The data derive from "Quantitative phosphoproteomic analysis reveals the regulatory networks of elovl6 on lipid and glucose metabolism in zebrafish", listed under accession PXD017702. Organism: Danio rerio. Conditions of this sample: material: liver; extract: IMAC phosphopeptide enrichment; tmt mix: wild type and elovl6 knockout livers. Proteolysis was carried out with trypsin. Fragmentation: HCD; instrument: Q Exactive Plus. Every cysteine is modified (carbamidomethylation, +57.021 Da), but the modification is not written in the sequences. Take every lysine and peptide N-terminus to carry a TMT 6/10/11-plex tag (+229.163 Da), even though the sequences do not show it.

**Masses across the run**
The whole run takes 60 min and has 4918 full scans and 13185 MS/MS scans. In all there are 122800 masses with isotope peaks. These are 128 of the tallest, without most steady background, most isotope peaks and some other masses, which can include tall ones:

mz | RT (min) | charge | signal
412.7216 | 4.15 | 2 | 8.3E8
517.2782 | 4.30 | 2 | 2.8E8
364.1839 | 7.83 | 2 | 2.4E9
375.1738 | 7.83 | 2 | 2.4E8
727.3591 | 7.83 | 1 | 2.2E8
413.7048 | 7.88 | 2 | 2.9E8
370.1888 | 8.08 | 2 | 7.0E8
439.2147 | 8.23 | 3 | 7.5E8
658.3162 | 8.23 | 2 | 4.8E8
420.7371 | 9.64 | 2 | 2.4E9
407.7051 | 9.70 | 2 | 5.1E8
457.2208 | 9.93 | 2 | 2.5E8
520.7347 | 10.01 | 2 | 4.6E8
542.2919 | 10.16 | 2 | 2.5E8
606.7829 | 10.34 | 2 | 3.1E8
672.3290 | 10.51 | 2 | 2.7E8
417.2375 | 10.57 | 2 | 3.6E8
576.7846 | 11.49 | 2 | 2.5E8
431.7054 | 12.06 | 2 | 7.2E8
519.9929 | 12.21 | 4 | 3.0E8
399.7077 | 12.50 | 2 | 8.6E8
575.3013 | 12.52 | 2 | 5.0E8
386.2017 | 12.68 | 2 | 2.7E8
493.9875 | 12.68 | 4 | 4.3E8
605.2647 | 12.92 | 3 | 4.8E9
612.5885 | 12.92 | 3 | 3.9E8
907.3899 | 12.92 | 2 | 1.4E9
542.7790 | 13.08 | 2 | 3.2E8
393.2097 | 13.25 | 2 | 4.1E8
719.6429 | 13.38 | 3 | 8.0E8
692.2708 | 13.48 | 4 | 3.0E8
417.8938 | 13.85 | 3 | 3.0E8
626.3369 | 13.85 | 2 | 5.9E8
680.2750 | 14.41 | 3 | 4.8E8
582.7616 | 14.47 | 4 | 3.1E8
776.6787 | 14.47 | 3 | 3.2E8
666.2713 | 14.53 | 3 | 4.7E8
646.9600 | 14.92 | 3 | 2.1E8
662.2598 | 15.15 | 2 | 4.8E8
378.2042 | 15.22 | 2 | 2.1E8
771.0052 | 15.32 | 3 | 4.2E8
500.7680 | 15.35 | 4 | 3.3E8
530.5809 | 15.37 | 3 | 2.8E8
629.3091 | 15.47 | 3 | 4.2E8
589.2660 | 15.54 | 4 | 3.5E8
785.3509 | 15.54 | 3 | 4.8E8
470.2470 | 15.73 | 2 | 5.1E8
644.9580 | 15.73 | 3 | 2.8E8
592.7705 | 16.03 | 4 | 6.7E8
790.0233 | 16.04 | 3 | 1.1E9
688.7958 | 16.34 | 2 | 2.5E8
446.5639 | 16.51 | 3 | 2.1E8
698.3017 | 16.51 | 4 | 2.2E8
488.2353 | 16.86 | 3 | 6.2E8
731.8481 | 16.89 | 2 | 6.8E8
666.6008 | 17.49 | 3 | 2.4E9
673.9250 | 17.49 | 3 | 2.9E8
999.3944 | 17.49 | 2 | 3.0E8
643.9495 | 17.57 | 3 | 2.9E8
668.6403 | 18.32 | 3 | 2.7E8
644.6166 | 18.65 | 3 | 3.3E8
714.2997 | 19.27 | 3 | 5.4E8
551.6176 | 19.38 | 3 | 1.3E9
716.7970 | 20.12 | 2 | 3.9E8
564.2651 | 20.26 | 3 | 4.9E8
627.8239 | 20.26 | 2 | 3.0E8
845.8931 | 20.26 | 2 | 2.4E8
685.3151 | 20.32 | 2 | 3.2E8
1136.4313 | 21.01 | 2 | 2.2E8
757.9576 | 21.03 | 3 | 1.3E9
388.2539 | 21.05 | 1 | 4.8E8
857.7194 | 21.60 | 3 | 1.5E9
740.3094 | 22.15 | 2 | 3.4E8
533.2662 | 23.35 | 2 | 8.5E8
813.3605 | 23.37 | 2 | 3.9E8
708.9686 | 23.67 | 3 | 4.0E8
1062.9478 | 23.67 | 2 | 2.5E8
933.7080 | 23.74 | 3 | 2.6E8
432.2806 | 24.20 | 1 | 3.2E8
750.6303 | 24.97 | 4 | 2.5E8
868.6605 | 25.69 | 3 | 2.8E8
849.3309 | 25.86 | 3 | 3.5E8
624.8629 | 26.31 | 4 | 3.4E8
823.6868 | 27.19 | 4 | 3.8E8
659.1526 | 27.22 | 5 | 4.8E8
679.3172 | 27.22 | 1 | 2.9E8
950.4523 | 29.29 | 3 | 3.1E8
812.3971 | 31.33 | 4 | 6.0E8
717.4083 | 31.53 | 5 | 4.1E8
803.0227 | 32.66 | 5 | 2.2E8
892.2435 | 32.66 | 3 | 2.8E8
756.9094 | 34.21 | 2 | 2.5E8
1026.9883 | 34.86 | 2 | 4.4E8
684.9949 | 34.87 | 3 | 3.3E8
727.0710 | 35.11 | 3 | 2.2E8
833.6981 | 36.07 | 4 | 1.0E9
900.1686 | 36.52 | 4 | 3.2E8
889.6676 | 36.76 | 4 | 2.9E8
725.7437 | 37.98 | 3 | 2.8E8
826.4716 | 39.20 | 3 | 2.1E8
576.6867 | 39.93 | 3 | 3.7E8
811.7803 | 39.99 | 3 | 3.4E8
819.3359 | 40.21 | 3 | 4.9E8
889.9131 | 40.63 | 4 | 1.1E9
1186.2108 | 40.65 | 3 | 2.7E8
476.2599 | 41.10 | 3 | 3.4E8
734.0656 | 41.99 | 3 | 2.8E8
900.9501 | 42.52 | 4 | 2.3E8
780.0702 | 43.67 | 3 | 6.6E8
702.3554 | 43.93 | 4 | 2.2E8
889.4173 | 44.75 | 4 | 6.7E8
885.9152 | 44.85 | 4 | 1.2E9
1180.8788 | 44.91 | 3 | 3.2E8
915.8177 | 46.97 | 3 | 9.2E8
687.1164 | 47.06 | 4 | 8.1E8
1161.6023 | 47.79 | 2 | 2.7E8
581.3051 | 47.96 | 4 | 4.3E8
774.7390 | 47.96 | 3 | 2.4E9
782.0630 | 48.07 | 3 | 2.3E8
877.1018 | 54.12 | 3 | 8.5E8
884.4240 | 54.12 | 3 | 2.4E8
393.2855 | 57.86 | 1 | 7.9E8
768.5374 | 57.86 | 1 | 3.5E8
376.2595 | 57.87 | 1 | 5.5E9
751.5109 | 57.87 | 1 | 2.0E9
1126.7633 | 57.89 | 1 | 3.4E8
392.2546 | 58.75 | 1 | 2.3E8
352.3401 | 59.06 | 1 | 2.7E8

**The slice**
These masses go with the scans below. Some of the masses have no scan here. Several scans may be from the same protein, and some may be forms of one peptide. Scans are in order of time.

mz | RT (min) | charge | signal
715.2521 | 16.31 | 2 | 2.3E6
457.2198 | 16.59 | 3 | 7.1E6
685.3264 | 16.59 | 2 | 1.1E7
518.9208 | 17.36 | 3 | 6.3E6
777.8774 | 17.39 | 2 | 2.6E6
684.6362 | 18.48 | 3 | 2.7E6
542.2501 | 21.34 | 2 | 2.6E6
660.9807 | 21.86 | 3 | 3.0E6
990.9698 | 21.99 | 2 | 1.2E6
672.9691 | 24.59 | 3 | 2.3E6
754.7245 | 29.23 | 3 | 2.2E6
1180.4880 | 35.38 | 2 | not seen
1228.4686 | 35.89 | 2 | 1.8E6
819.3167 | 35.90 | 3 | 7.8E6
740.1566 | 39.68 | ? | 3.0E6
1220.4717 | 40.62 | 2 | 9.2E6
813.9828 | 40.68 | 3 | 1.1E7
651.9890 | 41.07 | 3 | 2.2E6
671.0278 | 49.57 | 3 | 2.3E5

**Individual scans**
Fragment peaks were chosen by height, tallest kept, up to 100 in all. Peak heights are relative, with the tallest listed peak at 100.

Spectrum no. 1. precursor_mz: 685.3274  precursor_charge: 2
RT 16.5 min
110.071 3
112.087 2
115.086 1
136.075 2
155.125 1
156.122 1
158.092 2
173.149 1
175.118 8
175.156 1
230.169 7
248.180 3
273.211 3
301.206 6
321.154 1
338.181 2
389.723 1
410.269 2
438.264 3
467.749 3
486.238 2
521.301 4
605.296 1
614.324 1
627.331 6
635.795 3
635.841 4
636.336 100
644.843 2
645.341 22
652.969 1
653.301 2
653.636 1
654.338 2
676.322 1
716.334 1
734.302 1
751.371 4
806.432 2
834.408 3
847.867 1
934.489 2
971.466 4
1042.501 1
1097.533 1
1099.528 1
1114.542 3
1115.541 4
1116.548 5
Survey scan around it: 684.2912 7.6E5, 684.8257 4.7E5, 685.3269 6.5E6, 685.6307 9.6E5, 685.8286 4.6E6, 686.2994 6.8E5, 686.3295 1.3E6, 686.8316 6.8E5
Sequence: AHT(+79.97)DGLQYR (confidence 99%)
Source protein: Protein KHNYN isoform X1 (khnyn, A0ACD6B6D1)
Peak assignments: 110.071 H immonium, 112.087 R-NH3 immonium, 136.075 Y immonium, 158.092 y1-NH3, 175.118 y1, 230.169 tag ion, 273.211 a1, 301.206 b1, 321.154 y2-NH3, 338.181 y2, 410.269 a2, 438.264 b2, 467.749 b7-H3PO4(2+), 486.238 y8-H3PO4(2+), 521.301 b3-H3PO4, 676.322 parent-H2O(2+), 734.302 b4, 751.371 y6, 806.432 b6-H3PO4, 834.408 y7-H3PO4, 934.489 b7-H3PO4, 971.466 y8-H3PO4

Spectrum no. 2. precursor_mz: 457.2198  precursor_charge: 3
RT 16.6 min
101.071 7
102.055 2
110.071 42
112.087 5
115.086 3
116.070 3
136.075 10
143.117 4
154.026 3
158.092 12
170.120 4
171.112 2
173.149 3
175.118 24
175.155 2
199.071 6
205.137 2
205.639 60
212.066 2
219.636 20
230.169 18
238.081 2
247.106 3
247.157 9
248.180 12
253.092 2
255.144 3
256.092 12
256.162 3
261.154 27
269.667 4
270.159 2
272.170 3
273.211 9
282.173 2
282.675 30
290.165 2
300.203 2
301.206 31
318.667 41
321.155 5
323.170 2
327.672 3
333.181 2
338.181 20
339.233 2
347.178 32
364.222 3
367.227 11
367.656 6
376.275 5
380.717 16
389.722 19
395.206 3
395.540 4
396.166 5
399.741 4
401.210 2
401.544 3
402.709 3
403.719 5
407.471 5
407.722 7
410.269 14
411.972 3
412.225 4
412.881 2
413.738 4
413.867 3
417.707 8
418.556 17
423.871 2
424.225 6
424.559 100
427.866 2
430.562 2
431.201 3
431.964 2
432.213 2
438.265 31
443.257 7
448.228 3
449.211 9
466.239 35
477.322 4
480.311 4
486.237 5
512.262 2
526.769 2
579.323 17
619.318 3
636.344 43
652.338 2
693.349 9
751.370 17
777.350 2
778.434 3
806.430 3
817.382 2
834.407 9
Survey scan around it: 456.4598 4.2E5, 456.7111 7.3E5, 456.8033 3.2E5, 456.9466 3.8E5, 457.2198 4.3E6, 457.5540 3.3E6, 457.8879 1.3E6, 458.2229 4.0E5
The same neutral mass as scan 1, in a different charge state and at about the same time. The peaks in common include that scan's b1, b2, y1, y2 and y6.
Sequence: AHT(+79.97)DGLQYR (confidence 99%)
Source protein: Protein KHNYN isoform X1 (khnyn, A0ACD6B6D1)
Peak assignments: 101.071 Q immonium, 110.071 H immonium, 112.087 R-NH3 immonium, 136.075 Y immonium, 143.117 int. GL-CO, 158.092 y1-NH3, 171.112 int. GL, 175.118 y1, 219.636 b2(2+), 230.169 tag ion, 261.154 b3-H3PO4(2+), 273.211 a1, 290.165 y4(2+), 301.206 b1, 318.667 b4-H3PO4(2+), 321.155 y2-NH3, 338.181 y2, 347.178 b5-H3PO4(2+), 367.656 b4(2+), 396.166 b5(2+), 403.719 b6-H3PO4(2+), 410.269 a2, 417.707 y7-H3PO4(2+), 424.559 parent-H3PO4(3+), 438.265 b2, 448.228 y3-H2O, 449.211 y3-NH3, 466.239 y3, 486.237 y8-H3PO4(2+), 579.323 y4, 619.318 y5-NH3, 636.344 y5, 693.349 b5-H3PO4, 751.370 y6, 806.430 b6-H3PO4, 834.407 y7-H3PO4

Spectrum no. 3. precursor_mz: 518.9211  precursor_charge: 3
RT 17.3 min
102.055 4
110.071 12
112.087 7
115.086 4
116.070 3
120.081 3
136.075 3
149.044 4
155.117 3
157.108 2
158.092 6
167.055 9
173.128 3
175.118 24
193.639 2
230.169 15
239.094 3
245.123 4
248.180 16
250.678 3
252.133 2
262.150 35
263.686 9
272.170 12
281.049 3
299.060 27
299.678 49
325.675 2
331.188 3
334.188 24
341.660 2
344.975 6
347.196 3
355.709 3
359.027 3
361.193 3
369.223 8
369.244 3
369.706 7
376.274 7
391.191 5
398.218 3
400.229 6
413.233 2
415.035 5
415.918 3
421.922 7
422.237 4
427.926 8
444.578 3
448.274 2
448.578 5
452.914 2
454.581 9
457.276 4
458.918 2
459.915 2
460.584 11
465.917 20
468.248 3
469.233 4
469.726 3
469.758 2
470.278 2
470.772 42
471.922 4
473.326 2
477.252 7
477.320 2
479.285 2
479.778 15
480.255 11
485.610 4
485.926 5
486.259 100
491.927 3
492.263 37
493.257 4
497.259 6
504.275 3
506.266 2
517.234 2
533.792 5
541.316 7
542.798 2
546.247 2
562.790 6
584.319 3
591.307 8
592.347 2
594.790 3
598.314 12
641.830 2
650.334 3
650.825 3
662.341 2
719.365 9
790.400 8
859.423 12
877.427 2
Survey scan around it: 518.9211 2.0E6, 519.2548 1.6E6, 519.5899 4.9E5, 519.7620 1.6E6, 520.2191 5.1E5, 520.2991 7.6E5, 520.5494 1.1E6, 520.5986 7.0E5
Sequence: RPDS(+79.97)AGASLESR (confidence 99%)
Source protein: Protein KHNYN isoform X1 (khnyn, A0ACD6B6D1)
Peak assignments: 102.055 E immonium, 112.087 R-NH3 immonium, 157.108 y1-H2O, 158.092 y1-NH3, 175.118 y1, 193.639 b1(2+), 230.169 tag ion, 245.123 y2-NH3, 262.150 y2, 299.678 b3(2+), 334.188 b4-H3PO4(2+), 369.706 b5-H3PO4(2+), 391.191 y3, 398.218 b6-H3PO4(2+), 477.252 b8-H3PO4(2+), 486.259 parent-H3PO4(3+), 504.275 y4, 517.234 b8-H2O(2+), 533.792 b9-H3PO4(2+), 591.307 y5, 598.314 b10-H3PO4(2+), 641.830 b11-H3PO4(2+), 662.341 y6, 719.365 y7, 790.400 y8, 859.423 y9-H3PO4

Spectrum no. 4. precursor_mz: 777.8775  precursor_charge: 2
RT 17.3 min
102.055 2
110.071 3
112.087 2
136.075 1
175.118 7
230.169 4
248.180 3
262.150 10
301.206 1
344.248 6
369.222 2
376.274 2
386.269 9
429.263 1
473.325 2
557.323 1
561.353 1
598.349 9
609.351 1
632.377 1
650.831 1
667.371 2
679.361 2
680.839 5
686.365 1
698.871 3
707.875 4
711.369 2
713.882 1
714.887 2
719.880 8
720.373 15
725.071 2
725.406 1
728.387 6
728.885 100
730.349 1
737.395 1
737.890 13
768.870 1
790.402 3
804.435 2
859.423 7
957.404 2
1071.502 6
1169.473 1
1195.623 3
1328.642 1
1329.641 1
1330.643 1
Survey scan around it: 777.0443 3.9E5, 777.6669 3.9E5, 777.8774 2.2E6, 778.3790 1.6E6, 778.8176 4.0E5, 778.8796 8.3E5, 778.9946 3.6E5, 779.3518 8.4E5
The same neutral mass as scan 3, at another charge and at about the same time. Shared peaks include that scan's y1, y2 and y8.
Sequence: RPDS(+79.97)AGASLESR (confidence 85%)
Source protein: Protein KHNYN isoform X1 (khnyn, A0ACD6B6D1)
Peak assignments: 102.055 E immonium, 112.087 R-NH3 immonium, 175.118 y1, 230.169 tag ion, 262.150 y2, 386.269 b1, 598.349 b3, 667.371 b4-H3PO4, 728.885 parent-H3PO4(2+), 768.870 parent-H2O(2+), 790.402 y8, 859.423 y9-H3PO4, 957.404 y9, 1071.502 y11-H3PO4, 1169.473 y11, 1195.623 b10-H3PO4

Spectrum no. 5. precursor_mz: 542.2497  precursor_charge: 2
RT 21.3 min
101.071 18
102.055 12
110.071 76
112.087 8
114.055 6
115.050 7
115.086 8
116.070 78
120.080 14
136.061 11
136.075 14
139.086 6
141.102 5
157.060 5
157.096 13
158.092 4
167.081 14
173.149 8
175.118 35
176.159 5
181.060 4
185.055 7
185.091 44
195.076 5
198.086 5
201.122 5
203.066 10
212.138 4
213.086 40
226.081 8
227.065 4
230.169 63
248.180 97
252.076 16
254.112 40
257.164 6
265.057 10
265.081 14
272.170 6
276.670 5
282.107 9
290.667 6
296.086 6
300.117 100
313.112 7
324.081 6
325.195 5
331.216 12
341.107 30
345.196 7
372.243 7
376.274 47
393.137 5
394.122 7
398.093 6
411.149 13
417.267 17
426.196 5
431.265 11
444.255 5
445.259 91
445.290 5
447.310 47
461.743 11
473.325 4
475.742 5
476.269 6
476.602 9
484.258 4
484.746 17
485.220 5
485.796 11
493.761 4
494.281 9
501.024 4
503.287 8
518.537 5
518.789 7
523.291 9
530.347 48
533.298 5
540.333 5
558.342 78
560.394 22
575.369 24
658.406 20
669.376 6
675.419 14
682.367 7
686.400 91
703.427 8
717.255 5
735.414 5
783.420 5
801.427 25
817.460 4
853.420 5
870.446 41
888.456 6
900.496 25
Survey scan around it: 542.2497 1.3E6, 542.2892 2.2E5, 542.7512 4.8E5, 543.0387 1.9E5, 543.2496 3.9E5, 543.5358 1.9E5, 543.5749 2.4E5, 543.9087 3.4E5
Sequence: TNLQDS(+79.97)P (confidence 50%) / TNIQDS(+79.97)P (confidence 50%)
These differ only by I and L, which have the same mass.
Source protein: MAP kinase-activated protein kinase 5 (mapkapk5, Q6DHN7)
Peak assignments under the best match: 101.071 Q immonium, 116.070 y1, 185.091 y2-H3PO4, 230.169 tag ion, 265.057 y2-H2O, 300.117 y3-H3PO4, 331.216 b1, 398.093 y3, 417.267 a2, 445.259 b2, 530.347 a3, 540.333 b3-H2O, 558.342 b3, 658.406 a4, 669.376 b4-NH3, 686.400 b4, 783.420 b5-H2O, 801.427 b5, 870.446 b6-H3PO4

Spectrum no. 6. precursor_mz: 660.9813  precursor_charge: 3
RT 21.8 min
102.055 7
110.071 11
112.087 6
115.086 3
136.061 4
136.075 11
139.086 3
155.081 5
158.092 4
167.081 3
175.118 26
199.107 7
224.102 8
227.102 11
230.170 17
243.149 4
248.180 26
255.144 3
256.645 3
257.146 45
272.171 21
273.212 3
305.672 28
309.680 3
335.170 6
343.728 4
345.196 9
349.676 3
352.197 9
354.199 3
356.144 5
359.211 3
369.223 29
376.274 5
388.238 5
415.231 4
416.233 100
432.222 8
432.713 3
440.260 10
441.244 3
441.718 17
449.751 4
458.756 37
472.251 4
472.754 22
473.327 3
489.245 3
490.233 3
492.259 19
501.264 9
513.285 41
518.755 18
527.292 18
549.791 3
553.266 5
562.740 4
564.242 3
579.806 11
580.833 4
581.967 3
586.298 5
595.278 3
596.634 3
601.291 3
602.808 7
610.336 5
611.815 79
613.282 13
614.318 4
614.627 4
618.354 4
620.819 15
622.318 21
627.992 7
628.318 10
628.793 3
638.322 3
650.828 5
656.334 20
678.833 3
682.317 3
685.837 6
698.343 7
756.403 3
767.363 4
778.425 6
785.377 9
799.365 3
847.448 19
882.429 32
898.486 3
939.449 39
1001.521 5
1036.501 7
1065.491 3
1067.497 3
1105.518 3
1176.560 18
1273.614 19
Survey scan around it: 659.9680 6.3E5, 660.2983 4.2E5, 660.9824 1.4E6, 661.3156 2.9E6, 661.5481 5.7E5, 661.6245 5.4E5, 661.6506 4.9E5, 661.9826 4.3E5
Sequence: DAPPPAS(+79.97)PGPEESAPPR (confidence 99%)
Source protein: Transcription factor ETV6 isoform X1 (etv6, A0AC58J558)
Peak assignments: 102.055 E immonium, 112.087 R-NH3 immonium, 155.081 int. PG, 158.092 y1-NH3, 175.118 y1, 199.107 int. PE-CO, 227.102 int. PE, 230.170 tag ion, 255.144 y2-NH3, 272.171 y2, 345.196 b1, 352.197 y3-NH3, 356.144 int. PEE, 369.223 y3, 388.238 a2, 416.233 b2, 432.713 y8-H2O(2+), 440.260 y4, 441.718 y8(2+), 513.285 b3, 518.755 y10(2+), 527.292 y5, 553.266 y11-H3PO4(2+), 610.336 b4, 628.318 parent-H3PO4(3+), 638.322 y6-H2O, 656.334 y6, 685.837 y14-H3PO4(2+), 767.363 y7-H2O, 778.425 b6, 785.377 y7, 847.448 b7-H3PO4, 882.429 y8, 939.449 y9, 1001.521 b9-H3PO4, 1036.501 y10, 1105.518 y11-H3PO4, 1176.560 y12-H3PO4, 1273.614 y13-H3PO4

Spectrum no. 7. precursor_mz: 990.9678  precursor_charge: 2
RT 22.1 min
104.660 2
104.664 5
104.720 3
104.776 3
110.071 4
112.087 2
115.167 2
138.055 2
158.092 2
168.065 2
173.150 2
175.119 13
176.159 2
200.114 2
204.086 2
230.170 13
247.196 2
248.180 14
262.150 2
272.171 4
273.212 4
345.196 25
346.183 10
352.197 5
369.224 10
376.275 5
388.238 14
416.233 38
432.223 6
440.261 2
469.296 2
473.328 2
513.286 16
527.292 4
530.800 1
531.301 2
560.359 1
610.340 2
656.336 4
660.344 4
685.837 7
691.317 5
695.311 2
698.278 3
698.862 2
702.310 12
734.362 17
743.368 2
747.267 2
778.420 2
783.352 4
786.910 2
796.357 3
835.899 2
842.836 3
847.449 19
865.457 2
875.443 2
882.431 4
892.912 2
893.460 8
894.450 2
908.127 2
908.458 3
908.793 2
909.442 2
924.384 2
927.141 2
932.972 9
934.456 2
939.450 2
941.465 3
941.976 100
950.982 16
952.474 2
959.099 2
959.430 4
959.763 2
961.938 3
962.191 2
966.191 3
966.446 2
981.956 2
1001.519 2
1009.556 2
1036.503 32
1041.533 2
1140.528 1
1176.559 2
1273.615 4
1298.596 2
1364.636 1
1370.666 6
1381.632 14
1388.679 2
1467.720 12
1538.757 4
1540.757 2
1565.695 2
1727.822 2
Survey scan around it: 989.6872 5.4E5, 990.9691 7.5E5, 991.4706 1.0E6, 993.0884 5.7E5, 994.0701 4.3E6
The same neutral mass as scan 6, in a different charge state and at about the same time. The peaks in common include scan 6's y2, y3, y4, y5, y6, y8, y9 and y10.
Sequence: DAPPPAS(+79.97)PGPEESAPPR (confidence 99%)
Source protein: Transcription factor ETV6 isoform X1 (etv6, A0AC58J558)
Peak assignments: 112.087 R-NH3 immonium, 158.092 y1-NH3, 175.119 y1, 230.170 tag ion, 272.171 y2, 345.196 b1, 352.197 y3-NH3, 369.224 y3, 388.238 a2, 416.233 b2, 440.261 y4, 513.286 b3, 527.292 y5, 610.340 b4, 656.336 y6, 685.837 y14-H3PO4(2+), 734.362 y15-H3PO4(2+), 783.352 y15(2+), 847.449 b7-H3PO4, 882.431 y8, 939.450 y9, 941.976 parent-H3PO4(2+), 981.956 parent-H2O(2+), 1001.519 b9-H3PO4, 1036.503 y10, 1176.559 y12-H3PO4, 1273.615 y13-H3PO4, 1370.666 y14-H3PO4, 1467.720 y15-H3PO4, 1538.757 y16-H3PO4, 1565.695 y15

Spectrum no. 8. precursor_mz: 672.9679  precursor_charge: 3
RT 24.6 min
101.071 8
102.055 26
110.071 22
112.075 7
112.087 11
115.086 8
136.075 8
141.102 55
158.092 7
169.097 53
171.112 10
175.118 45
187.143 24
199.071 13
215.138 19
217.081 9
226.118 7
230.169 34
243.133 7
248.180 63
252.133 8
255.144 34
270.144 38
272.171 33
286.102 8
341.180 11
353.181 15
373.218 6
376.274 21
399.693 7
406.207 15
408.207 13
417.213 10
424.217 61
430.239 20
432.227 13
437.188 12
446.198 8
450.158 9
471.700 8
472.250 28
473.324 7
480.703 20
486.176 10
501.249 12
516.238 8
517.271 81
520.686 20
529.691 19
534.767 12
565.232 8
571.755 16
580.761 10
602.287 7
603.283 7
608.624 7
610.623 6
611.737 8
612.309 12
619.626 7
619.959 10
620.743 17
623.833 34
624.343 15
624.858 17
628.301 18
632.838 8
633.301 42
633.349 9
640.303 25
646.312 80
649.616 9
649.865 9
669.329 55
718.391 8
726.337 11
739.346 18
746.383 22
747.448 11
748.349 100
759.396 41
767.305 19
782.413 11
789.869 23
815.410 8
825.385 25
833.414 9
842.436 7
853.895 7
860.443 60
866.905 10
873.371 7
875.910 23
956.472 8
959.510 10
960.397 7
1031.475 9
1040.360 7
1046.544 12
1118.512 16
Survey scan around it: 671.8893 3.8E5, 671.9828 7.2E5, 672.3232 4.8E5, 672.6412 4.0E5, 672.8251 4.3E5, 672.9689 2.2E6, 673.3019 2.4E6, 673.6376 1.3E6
Sequence: no confident match

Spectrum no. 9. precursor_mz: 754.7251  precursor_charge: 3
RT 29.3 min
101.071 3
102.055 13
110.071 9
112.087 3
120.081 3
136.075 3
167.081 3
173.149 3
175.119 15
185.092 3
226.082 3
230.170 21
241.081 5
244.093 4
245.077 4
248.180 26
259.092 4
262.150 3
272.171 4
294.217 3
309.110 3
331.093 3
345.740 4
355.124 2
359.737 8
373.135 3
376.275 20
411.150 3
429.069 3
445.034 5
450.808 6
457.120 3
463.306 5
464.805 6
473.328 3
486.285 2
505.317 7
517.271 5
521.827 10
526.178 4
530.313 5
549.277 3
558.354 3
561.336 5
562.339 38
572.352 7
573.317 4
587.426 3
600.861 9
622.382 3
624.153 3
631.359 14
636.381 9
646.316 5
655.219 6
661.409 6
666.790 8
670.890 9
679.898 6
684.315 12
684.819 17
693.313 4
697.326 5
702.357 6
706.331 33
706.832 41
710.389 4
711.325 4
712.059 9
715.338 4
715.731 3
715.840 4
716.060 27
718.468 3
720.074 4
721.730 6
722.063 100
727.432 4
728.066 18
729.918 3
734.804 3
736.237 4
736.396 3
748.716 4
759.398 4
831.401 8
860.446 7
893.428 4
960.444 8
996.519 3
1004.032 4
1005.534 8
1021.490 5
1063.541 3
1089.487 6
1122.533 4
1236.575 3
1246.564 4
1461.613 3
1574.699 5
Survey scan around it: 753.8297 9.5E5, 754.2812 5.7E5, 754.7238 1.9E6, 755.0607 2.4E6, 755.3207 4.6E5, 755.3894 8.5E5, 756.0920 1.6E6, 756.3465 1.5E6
Sequence: KMPLNTGAS(+79.97)ISSSSTSR (confidence 85%)
Source protein: Eukaryotic translation initiation factor 3 subunit L (eif3l, Q7T2A5)
Peak assignments: 112.087 R-NH3 immonium, 175.119 y1, 230.170 tag ion, 262.150 y2, 294.217 b1(2+), 359.737 b2(2+), 464.805 b4(2+), 521.827 b5(2+), 572.352 b6(2+), 587.426 b1, 600.861 b7(2+), 636.381 b8(2+), 670.890 b9-H3PO4(2+), 693.313 y7-H2O, 711.325 y7, 718.468 b2, 722.063 parent-H3PO4(3+), 727.432 b10-H3PO4(2+), 748.716 parent-H2O(3+), 893.428 y9-H3PO4, 1021.490 y11-H3PO4, 1122.533 y12-H3PO4, 1236.575 y13-H3PO4

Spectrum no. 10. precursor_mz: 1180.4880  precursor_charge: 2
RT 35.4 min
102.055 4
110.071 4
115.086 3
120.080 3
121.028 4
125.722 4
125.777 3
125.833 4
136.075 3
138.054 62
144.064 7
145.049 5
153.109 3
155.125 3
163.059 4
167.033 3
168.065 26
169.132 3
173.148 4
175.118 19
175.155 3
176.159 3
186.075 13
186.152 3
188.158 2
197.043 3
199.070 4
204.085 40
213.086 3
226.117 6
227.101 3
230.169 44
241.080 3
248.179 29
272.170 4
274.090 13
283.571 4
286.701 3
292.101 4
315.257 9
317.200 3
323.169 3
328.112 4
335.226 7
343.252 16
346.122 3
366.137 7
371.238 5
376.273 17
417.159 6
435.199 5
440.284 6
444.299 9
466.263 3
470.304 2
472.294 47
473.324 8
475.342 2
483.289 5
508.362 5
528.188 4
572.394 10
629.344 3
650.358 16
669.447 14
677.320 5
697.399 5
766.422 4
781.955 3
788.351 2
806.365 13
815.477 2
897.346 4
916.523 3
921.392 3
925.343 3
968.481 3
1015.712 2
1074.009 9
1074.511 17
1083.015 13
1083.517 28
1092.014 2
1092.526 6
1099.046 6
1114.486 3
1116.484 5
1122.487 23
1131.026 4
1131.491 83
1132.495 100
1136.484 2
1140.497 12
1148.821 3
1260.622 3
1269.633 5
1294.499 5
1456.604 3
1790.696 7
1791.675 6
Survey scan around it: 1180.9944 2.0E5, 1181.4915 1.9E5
Sequence: LEPQS(+79.97)SDDEEDELEMER (confidence 55%) / LEPQSS(+79.97)DDEEDELEMER (confidence 40%)
The site of the modification is ambiguous.
Source protein: rRNA biogenesis protein RRP36 (rrp36, Q1L876)
Peak assignments under the best match: 102.055 E immonium, 175.118 y1, 230.169 tag ion, 315.257 a1, 343.252 b1, 435.199 y3, 444.299 a2, 472.294 b2, 677.320 y5, 697.399 b4, 766.422 b5-H3PO4, 788.351 y6-H2O, 806.365 y6, 921.392 y7, 968.481 b7-H3PO4, 1083.517 b8-H3PO4, 1131.491 parent-H3PO4(2+), 1294.499 y10, 1456.604 b11-H3PO4, 1790.696 y15-H3PO4

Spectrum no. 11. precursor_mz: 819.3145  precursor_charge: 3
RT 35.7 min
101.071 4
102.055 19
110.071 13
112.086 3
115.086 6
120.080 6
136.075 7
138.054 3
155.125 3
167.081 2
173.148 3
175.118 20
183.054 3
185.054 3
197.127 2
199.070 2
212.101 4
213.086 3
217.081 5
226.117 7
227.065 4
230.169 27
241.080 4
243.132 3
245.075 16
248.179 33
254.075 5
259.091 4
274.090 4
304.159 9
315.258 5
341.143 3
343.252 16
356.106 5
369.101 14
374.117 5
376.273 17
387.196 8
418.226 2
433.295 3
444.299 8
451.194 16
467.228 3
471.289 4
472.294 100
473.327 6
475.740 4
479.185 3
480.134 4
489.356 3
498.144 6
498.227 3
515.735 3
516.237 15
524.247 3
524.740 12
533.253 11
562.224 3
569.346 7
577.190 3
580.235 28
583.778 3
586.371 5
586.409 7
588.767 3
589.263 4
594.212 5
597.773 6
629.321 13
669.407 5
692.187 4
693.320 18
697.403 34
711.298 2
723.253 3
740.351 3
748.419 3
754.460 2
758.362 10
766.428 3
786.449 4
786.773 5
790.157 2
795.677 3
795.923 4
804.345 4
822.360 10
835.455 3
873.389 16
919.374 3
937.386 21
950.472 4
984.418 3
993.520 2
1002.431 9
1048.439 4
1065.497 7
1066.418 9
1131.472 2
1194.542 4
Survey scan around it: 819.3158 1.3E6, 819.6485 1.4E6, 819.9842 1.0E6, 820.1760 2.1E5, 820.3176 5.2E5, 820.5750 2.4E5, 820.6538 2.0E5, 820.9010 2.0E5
Sequence: LEPQS(+79.97)S(+79.97)DDEEDELEM(+15.99)ER (confidence 99%)
Source protein: rRNA biogenesis protein RRP36 (rrp36, Q1L876)
Peak assignments: 101.071 Q immonium, 102.055 E immonium, 112.086 R-NH3 immonium, 175.118 y1, 230.169 tag ion, 304.159 y2, 315.258 a1, 343.252 b1, 356.106 int. DEE-H2O, 374.117 int. DEE, 387.196 y3-CH4SO, 444.299 a2, 451.194 y3, 472.294 b2, 516.237 y4-CH4SO, 562.224 y4-H2O, 569.346 b3, 580.235 y4, 629.321 y5-CH4SO, 669.407 a4, 693.320 y5, 697.403 b4, 758.362 y6-CH4SO, 766.428 b5-H3PO4, 804.345 y6-H2O, 822.360 y6, 873.389 y7-CH4SO, 919.374 y7-H2O, 937.386 y7, 1002.431 y8-CH4SO, 1048.439 b7-H3PO4, 1066.418 y8, 1131.472 y9-CH4SO

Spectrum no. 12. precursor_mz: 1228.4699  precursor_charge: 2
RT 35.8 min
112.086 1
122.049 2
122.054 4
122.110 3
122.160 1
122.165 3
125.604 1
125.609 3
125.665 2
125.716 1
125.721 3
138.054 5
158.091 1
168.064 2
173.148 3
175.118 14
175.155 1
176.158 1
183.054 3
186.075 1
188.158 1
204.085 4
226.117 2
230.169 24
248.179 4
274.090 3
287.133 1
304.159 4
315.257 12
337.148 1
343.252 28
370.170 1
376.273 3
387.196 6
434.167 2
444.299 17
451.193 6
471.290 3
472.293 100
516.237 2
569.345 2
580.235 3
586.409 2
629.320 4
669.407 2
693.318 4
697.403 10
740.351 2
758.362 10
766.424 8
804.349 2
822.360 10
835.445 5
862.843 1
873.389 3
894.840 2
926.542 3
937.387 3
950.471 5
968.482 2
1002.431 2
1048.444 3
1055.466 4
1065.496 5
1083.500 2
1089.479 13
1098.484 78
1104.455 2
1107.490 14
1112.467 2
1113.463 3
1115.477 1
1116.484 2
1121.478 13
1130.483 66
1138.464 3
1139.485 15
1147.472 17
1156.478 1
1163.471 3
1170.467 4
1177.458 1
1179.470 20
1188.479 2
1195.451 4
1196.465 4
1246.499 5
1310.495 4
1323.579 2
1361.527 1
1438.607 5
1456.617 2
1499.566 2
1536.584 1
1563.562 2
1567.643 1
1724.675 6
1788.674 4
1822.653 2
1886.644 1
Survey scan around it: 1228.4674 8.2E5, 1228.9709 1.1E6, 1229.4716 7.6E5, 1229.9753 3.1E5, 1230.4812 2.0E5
The same neutral mass as scan 11, at another charge and at about the same time. Shared peaks include scan 11's b4, y1, y2, y3, y4, y5, y6 and y7.
Sequence: LEPQS(+79.97)S(+79.97)DDEEDELEM(+15.99)ER (confidence 99%)
Source protein: rRNA biogenesis protein RRP36 (rrp36, Q1L876)
Peak assignments: 112.086 R-NH3 immonium, 158.091 y1-NH3, 175.118 y1, 230.169 tag ion, 287.133 y2-NH3, 304.159 y2, 315.257 a1, 343.252 b1, 387.196 y3-CH4SO, 434.167 y3-NH3, 444.299 a2, 451.193 y3, 472.293 b2, 516.237 y4-CH4SO, 569.345 b3, 580.235 y4, 629.320 y5-CH4SO, 669.407 a4, 693.318 y5, 697.403 b4, 758.362 y6-CH4SO, 766.424 b5-H3PO4, 804.349 y6-H2O, 822.360 y6, 873.389 y7-CH4SO, 937.387 y7, 1002.431 y8-CH4SO, 1048.444 b7-H3PO4, 1163.471 b8-H3PO4, 1177.458 y9-H2O, 1179.470 parent-H3PO4(2+), 1196.465 parent-CH4SO(2+), 1246.499 y10-CH4SO, 1310.495 y10, 1361.527 y11-CH4SO, 1536.584 b11-H3PO4, 1886.644 y15-H3PO4

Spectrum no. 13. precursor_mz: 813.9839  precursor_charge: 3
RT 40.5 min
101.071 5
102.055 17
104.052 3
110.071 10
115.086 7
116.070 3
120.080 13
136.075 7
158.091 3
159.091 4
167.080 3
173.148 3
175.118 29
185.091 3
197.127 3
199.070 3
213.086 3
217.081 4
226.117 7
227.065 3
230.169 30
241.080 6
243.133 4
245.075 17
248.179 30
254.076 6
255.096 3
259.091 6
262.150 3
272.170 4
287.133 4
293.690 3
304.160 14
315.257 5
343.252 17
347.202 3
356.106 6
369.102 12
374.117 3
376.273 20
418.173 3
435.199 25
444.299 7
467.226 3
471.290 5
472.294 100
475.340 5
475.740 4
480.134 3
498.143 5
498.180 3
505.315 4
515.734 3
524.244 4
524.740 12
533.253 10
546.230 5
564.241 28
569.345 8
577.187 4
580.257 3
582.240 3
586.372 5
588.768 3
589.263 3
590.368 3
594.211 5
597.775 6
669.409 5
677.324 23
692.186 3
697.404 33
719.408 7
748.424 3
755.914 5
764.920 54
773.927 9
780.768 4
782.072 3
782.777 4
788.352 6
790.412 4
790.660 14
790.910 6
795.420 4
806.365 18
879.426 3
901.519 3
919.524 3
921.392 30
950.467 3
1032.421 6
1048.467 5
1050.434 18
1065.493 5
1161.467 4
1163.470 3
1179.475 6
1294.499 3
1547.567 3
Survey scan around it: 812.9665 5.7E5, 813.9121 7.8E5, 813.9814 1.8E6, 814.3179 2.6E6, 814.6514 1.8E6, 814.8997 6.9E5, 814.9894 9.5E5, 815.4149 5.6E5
Relative to scan 11, this peptide measures about 15.99 Da lighter. Shared peaks include scan 11's b1, b2, b3, b4, y1 and y2. Moved by the same mass: scan 11's y3 to 435.199, y4 to 564.241, y5 to 677.324, y6 to 806.365, y7 to 921.392.
Sequence: LEPQS(+79.97)S(+79.97)DDEEDELEMER (confidence 99%)
Source protein: rRNA biogenesis protein RRP36 (rrp36, Q1L876)
Peak assignments: 101.071 Q immonium, 102.055 E immonium, 104.052 M immonium, 158.091 y1-NH3, 175.118 y1, 217.081 int. DE-CO, 226.117 int. PQ, 227.065 int. DE-H2O, 230.169 tag ion, 241.080 int. EE-H2O, 243.133 int. EL, 245.075 int. DE, 259.091 int. EE, 287.133 y2-NH3, 304.160 y2, 315.257 a1, 343.252 b1, 356.106 int. DEE-H2O, 374.117 int. DEE, 418.173 y3-NH3, 435.199 y3, 444.299 a2, 472.294 b2, 546.230 y4-H2O, 564.241 y4, 569.345 b3, 669.409 a4, 677.324 y5, 697.404 b4, 788.352 y6-H2O, 806.365 y6, 921.392 y7, 1032.421 y8-H2O, 1050.434 y8, 1161.467 y9-H2O, 1163.470 b8-H3PO4, 1179.475 y9, 1294.499 y10

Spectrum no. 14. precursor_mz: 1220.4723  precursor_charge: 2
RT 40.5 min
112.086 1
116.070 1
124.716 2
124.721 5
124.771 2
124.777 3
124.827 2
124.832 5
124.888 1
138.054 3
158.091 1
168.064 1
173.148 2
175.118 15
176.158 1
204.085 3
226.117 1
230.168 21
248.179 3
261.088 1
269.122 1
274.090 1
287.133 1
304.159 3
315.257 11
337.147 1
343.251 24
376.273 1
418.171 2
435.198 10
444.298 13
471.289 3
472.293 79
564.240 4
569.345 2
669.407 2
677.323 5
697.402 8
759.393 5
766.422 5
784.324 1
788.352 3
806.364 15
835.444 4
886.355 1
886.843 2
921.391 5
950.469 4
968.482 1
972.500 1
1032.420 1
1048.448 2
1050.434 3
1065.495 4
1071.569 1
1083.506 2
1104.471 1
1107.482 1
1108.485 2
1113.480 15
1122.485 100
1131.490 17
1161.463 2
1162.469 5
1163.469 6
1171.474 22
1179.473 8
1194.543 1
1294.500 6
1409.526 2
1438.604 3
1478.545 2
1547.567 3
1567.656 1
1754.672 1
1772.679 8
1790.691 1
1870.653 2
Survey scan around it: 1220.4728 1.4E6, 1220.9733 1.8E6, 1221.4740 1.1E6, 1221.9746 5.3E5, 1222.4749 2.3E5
The same neutral mass as scan 13, at another charge and at about the same time. The peaks in common include scan 13's y3, y4, y5, y6, y7, y8, y9 and y10.
Sequence: LEPQS(+79.97)S(+79.97)DDEEDELEMER (confidence 99%)
Source protein: rRNA biogenesis protein RRP36 (rrp36, Q1L876)
Peak assignments: 112.086 R-NH3 immonium, 158.091 y1-NH3, 175.118 y1, 226.117 int. PQ, 230.168 tag ion, 261.088 int. EM, 287.133 y2-NH3, 304.159 y2, 315.257 a1, 343.251 b1, 418.171 y3-NH3, 435.198 y3, 444.298 a2, 472.293 b2, 564.240 y4, 569.345 b3, 669.407 a4, 677.323 y5, 697.402 b4, 766.422 b5-H3PO4, 788.352 y6-H2O, 806.364 y6, 921.391 y7, 1032.420 y8-H2O, 1048.448 b7-H3PO4, 1050.434 y8, 1161.463 y9-H2O, 1163.469 b8-H3PO4, 1171.474 parent-H3PO4(2+), 1179.473 y9, 1294.500 y10, 1409.526 y11, 1478.545 y12-H3PO4, 1870.653 y15-H3PO4

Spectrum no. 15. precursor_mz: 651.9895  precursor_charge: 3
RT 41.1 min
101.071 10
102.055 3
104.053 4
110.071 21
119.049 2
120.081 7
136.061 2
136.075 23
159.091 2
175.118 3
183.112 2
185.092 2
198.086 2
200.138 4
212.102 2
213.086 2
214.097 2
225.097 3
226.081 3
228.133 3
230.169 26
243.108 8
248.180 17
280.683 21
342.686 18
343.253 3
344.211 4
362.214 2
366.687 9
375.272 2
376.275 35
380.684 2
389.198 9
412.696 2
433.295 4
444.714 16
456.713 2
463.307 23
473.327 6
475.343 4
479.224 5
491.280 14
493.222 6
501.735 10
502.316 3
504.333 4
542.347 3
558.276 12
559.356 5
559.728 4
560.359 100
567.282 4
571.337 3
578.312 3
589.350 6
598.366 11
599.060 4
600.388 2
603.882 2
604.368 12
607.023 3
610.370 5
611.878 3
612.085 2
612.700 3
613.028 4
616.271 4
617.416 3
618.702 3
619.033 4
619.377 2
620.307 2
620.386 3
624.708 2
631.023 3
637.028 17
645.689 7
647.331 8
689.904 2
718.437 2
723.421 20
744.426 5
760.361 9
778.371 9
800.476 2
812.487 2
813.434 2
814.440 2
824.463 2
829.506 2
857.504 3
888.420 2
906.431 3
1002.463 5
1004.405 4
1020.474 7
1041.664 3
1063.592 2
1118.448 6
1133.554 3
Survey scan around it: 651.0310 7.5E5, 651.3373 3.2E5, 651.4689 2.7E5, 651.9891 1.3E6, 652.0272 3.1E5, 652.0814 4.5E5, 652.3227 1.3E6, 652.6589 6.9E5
Sequence: NFSS(+79.97)MQNLYPSK (confidence 95%)
Source protein: NEDD4-binding protein 3 isoform X1 (n4bp3, A0AC58H8X7)
Peak assignments: 101.071 Q immonium, 104.053 M immonium, 120.081 F immonium, 136.075 Y immonium, 185.092 int. PS, 200.138 int. NL-CO, 228.133 int. NL, 230.169 tag ion, 243.108 int. QN, 280.683 y3(2+), 344.211 b1, 362.214 y4(2+), 376.275 y1, 463.307 y2, 491.280 b2, 542.347 y3-H2O, 560.359 y3, 578.312 b3, 647.331 b4-H3PO4, 723.421 y4, 778.371 b5-H3PO4, 906.431 b6-H3PO4, 1004.405 b6, 1020.474 b7-H3PO4, 1118.448 b7, 1133.554 b8-H3PO4

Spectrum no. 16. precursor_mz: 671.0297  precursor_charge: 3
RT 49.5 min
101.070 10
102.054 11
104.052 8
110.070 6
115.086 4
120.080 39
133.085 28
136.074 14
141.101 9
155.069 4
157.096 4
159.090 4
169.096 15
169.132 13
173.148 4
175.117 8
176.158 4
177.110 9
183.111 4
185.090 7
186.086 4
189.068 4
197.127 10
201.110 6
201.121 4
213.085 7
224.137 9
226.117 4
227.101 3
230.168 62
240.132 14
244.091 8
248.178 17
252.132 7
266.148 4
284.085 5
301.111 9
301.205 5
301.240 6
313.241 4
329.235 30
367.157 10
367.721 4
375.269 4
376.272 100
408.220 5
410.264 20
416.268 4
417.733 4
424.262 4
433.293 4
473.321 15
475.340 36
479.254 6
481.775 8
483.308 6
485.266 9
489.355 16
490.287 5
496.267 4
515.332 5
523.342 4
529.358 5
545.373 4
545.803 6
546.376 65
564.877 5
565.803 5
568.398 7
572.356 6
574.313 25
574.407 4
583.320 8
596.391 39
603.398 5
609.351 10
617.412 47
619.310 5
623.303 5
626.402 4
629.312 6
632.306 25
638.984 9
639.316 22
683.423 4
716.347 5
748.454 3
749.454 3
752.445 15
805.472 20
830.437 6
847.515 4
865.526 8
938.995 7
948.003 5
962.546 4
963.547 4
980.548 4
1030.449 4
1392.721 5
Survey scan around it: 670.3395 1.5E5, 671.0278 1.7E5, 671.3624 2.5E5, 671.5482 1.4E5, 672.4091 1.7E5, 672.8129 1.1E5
Sequence: VPGLSS(+79.97)IDQGMAGLK (confidence 98%)
Source protein: YTH domain-containing family protein 3 isoform X1 (ythdf3, A0AC58IPH3)
Peak assignments: 101.070 Q immonium, 104.052 M immonium, 230.168 tag ion, 301.111 int. DQG, 301.240 a1, 329.235 b1, 376.272 y1, 483.308 b3, 489.355 y2, 546.376 y3, 568.398 a4, 596.391 b4, 617.412 y4, 683.423 b5, 748.454 y5, 752.445 b6-H3PO4, 805.472 y6, 865.526 b7-H3PO4, 980.548 b8-H3PO4

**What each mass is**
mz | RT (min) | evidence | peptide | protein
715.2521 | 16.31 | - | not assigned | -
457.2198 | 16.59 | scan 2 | AHT(+79.97)DGLQYR | khnyn
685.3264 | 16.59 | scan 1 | AHT(+79.97)DGLQYR | khnyn
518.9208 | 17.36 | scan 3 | RPDS(+79.97)AGASLESR | khnyn
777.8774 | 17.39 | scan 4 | RPDS(+79.97)AGASLESR | khnyn
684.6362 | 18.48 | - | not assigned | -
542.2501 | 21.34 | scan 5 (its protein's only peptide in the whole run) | TNLQDS(+79.97)P (I or L uncertain) | mapkapk5 (rests on one peptide)
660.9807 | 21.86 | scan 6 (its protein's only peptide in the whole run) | DAPPPAS(+79.97)PGPEESAPPR | etv6 (rests on one peptide)
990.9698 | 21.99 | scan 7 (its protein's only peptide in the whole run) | DAPPPAS(+79.97)PGPEESAPPR | etv6 (rests on one peptide)
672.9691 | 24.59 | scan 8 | not assigned | -
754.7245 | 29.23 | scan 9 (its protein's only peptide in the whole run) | KMPLNTGAS(+79.97)ISSSSTSR | eif3l (rests on one peptide)
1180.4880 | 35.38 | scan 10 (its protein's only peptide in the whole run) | LEPQS(+79.97)SDDEEDELEMER (site uncertain) | rrp36 (rests on one peptide)
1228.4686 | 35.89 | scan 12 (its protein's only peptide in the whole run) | LEPQS(+79.97)S(+79.97)DDEEDELEM(+15.99)ER | rrp36 (rests on one peptide)
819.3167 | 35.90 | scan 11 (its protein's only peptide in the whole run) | LEPQS(+79.97)S(+79.97)DDEEDELEM(+15.99)ER | rrp36 (rests on one peptide)
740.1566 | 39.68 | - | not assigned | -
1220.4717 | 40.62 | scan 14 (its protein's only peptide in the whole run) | LEPQS(+79.97)S(+79.97)DDEEDELEMER | rrp36 (rests on one peptide)
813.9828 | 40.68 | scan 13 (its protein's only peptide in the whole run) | LEPQS(+79.97)S(+79.97)DDEEDELEMER | rrp36 (rests on one peptide)
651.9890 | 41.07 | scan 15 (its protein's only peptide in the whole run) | NFSS(+79.97)MQNLYPSK | n4bp3 (rests on one peptide)
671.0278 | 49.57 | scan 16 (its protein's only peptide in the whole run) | VPGLSS(+79.97)IDQGMAGLK | ythdf3 (rests on one peptide)

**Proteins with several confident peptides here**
- Scans 1, 2, 3 and 4: 2 peptides of Protein KHNYN isoform X1 (khnyn, A0ACD6B6D1). These scans cover residues 154-165 and 722-730 of its 800 residues.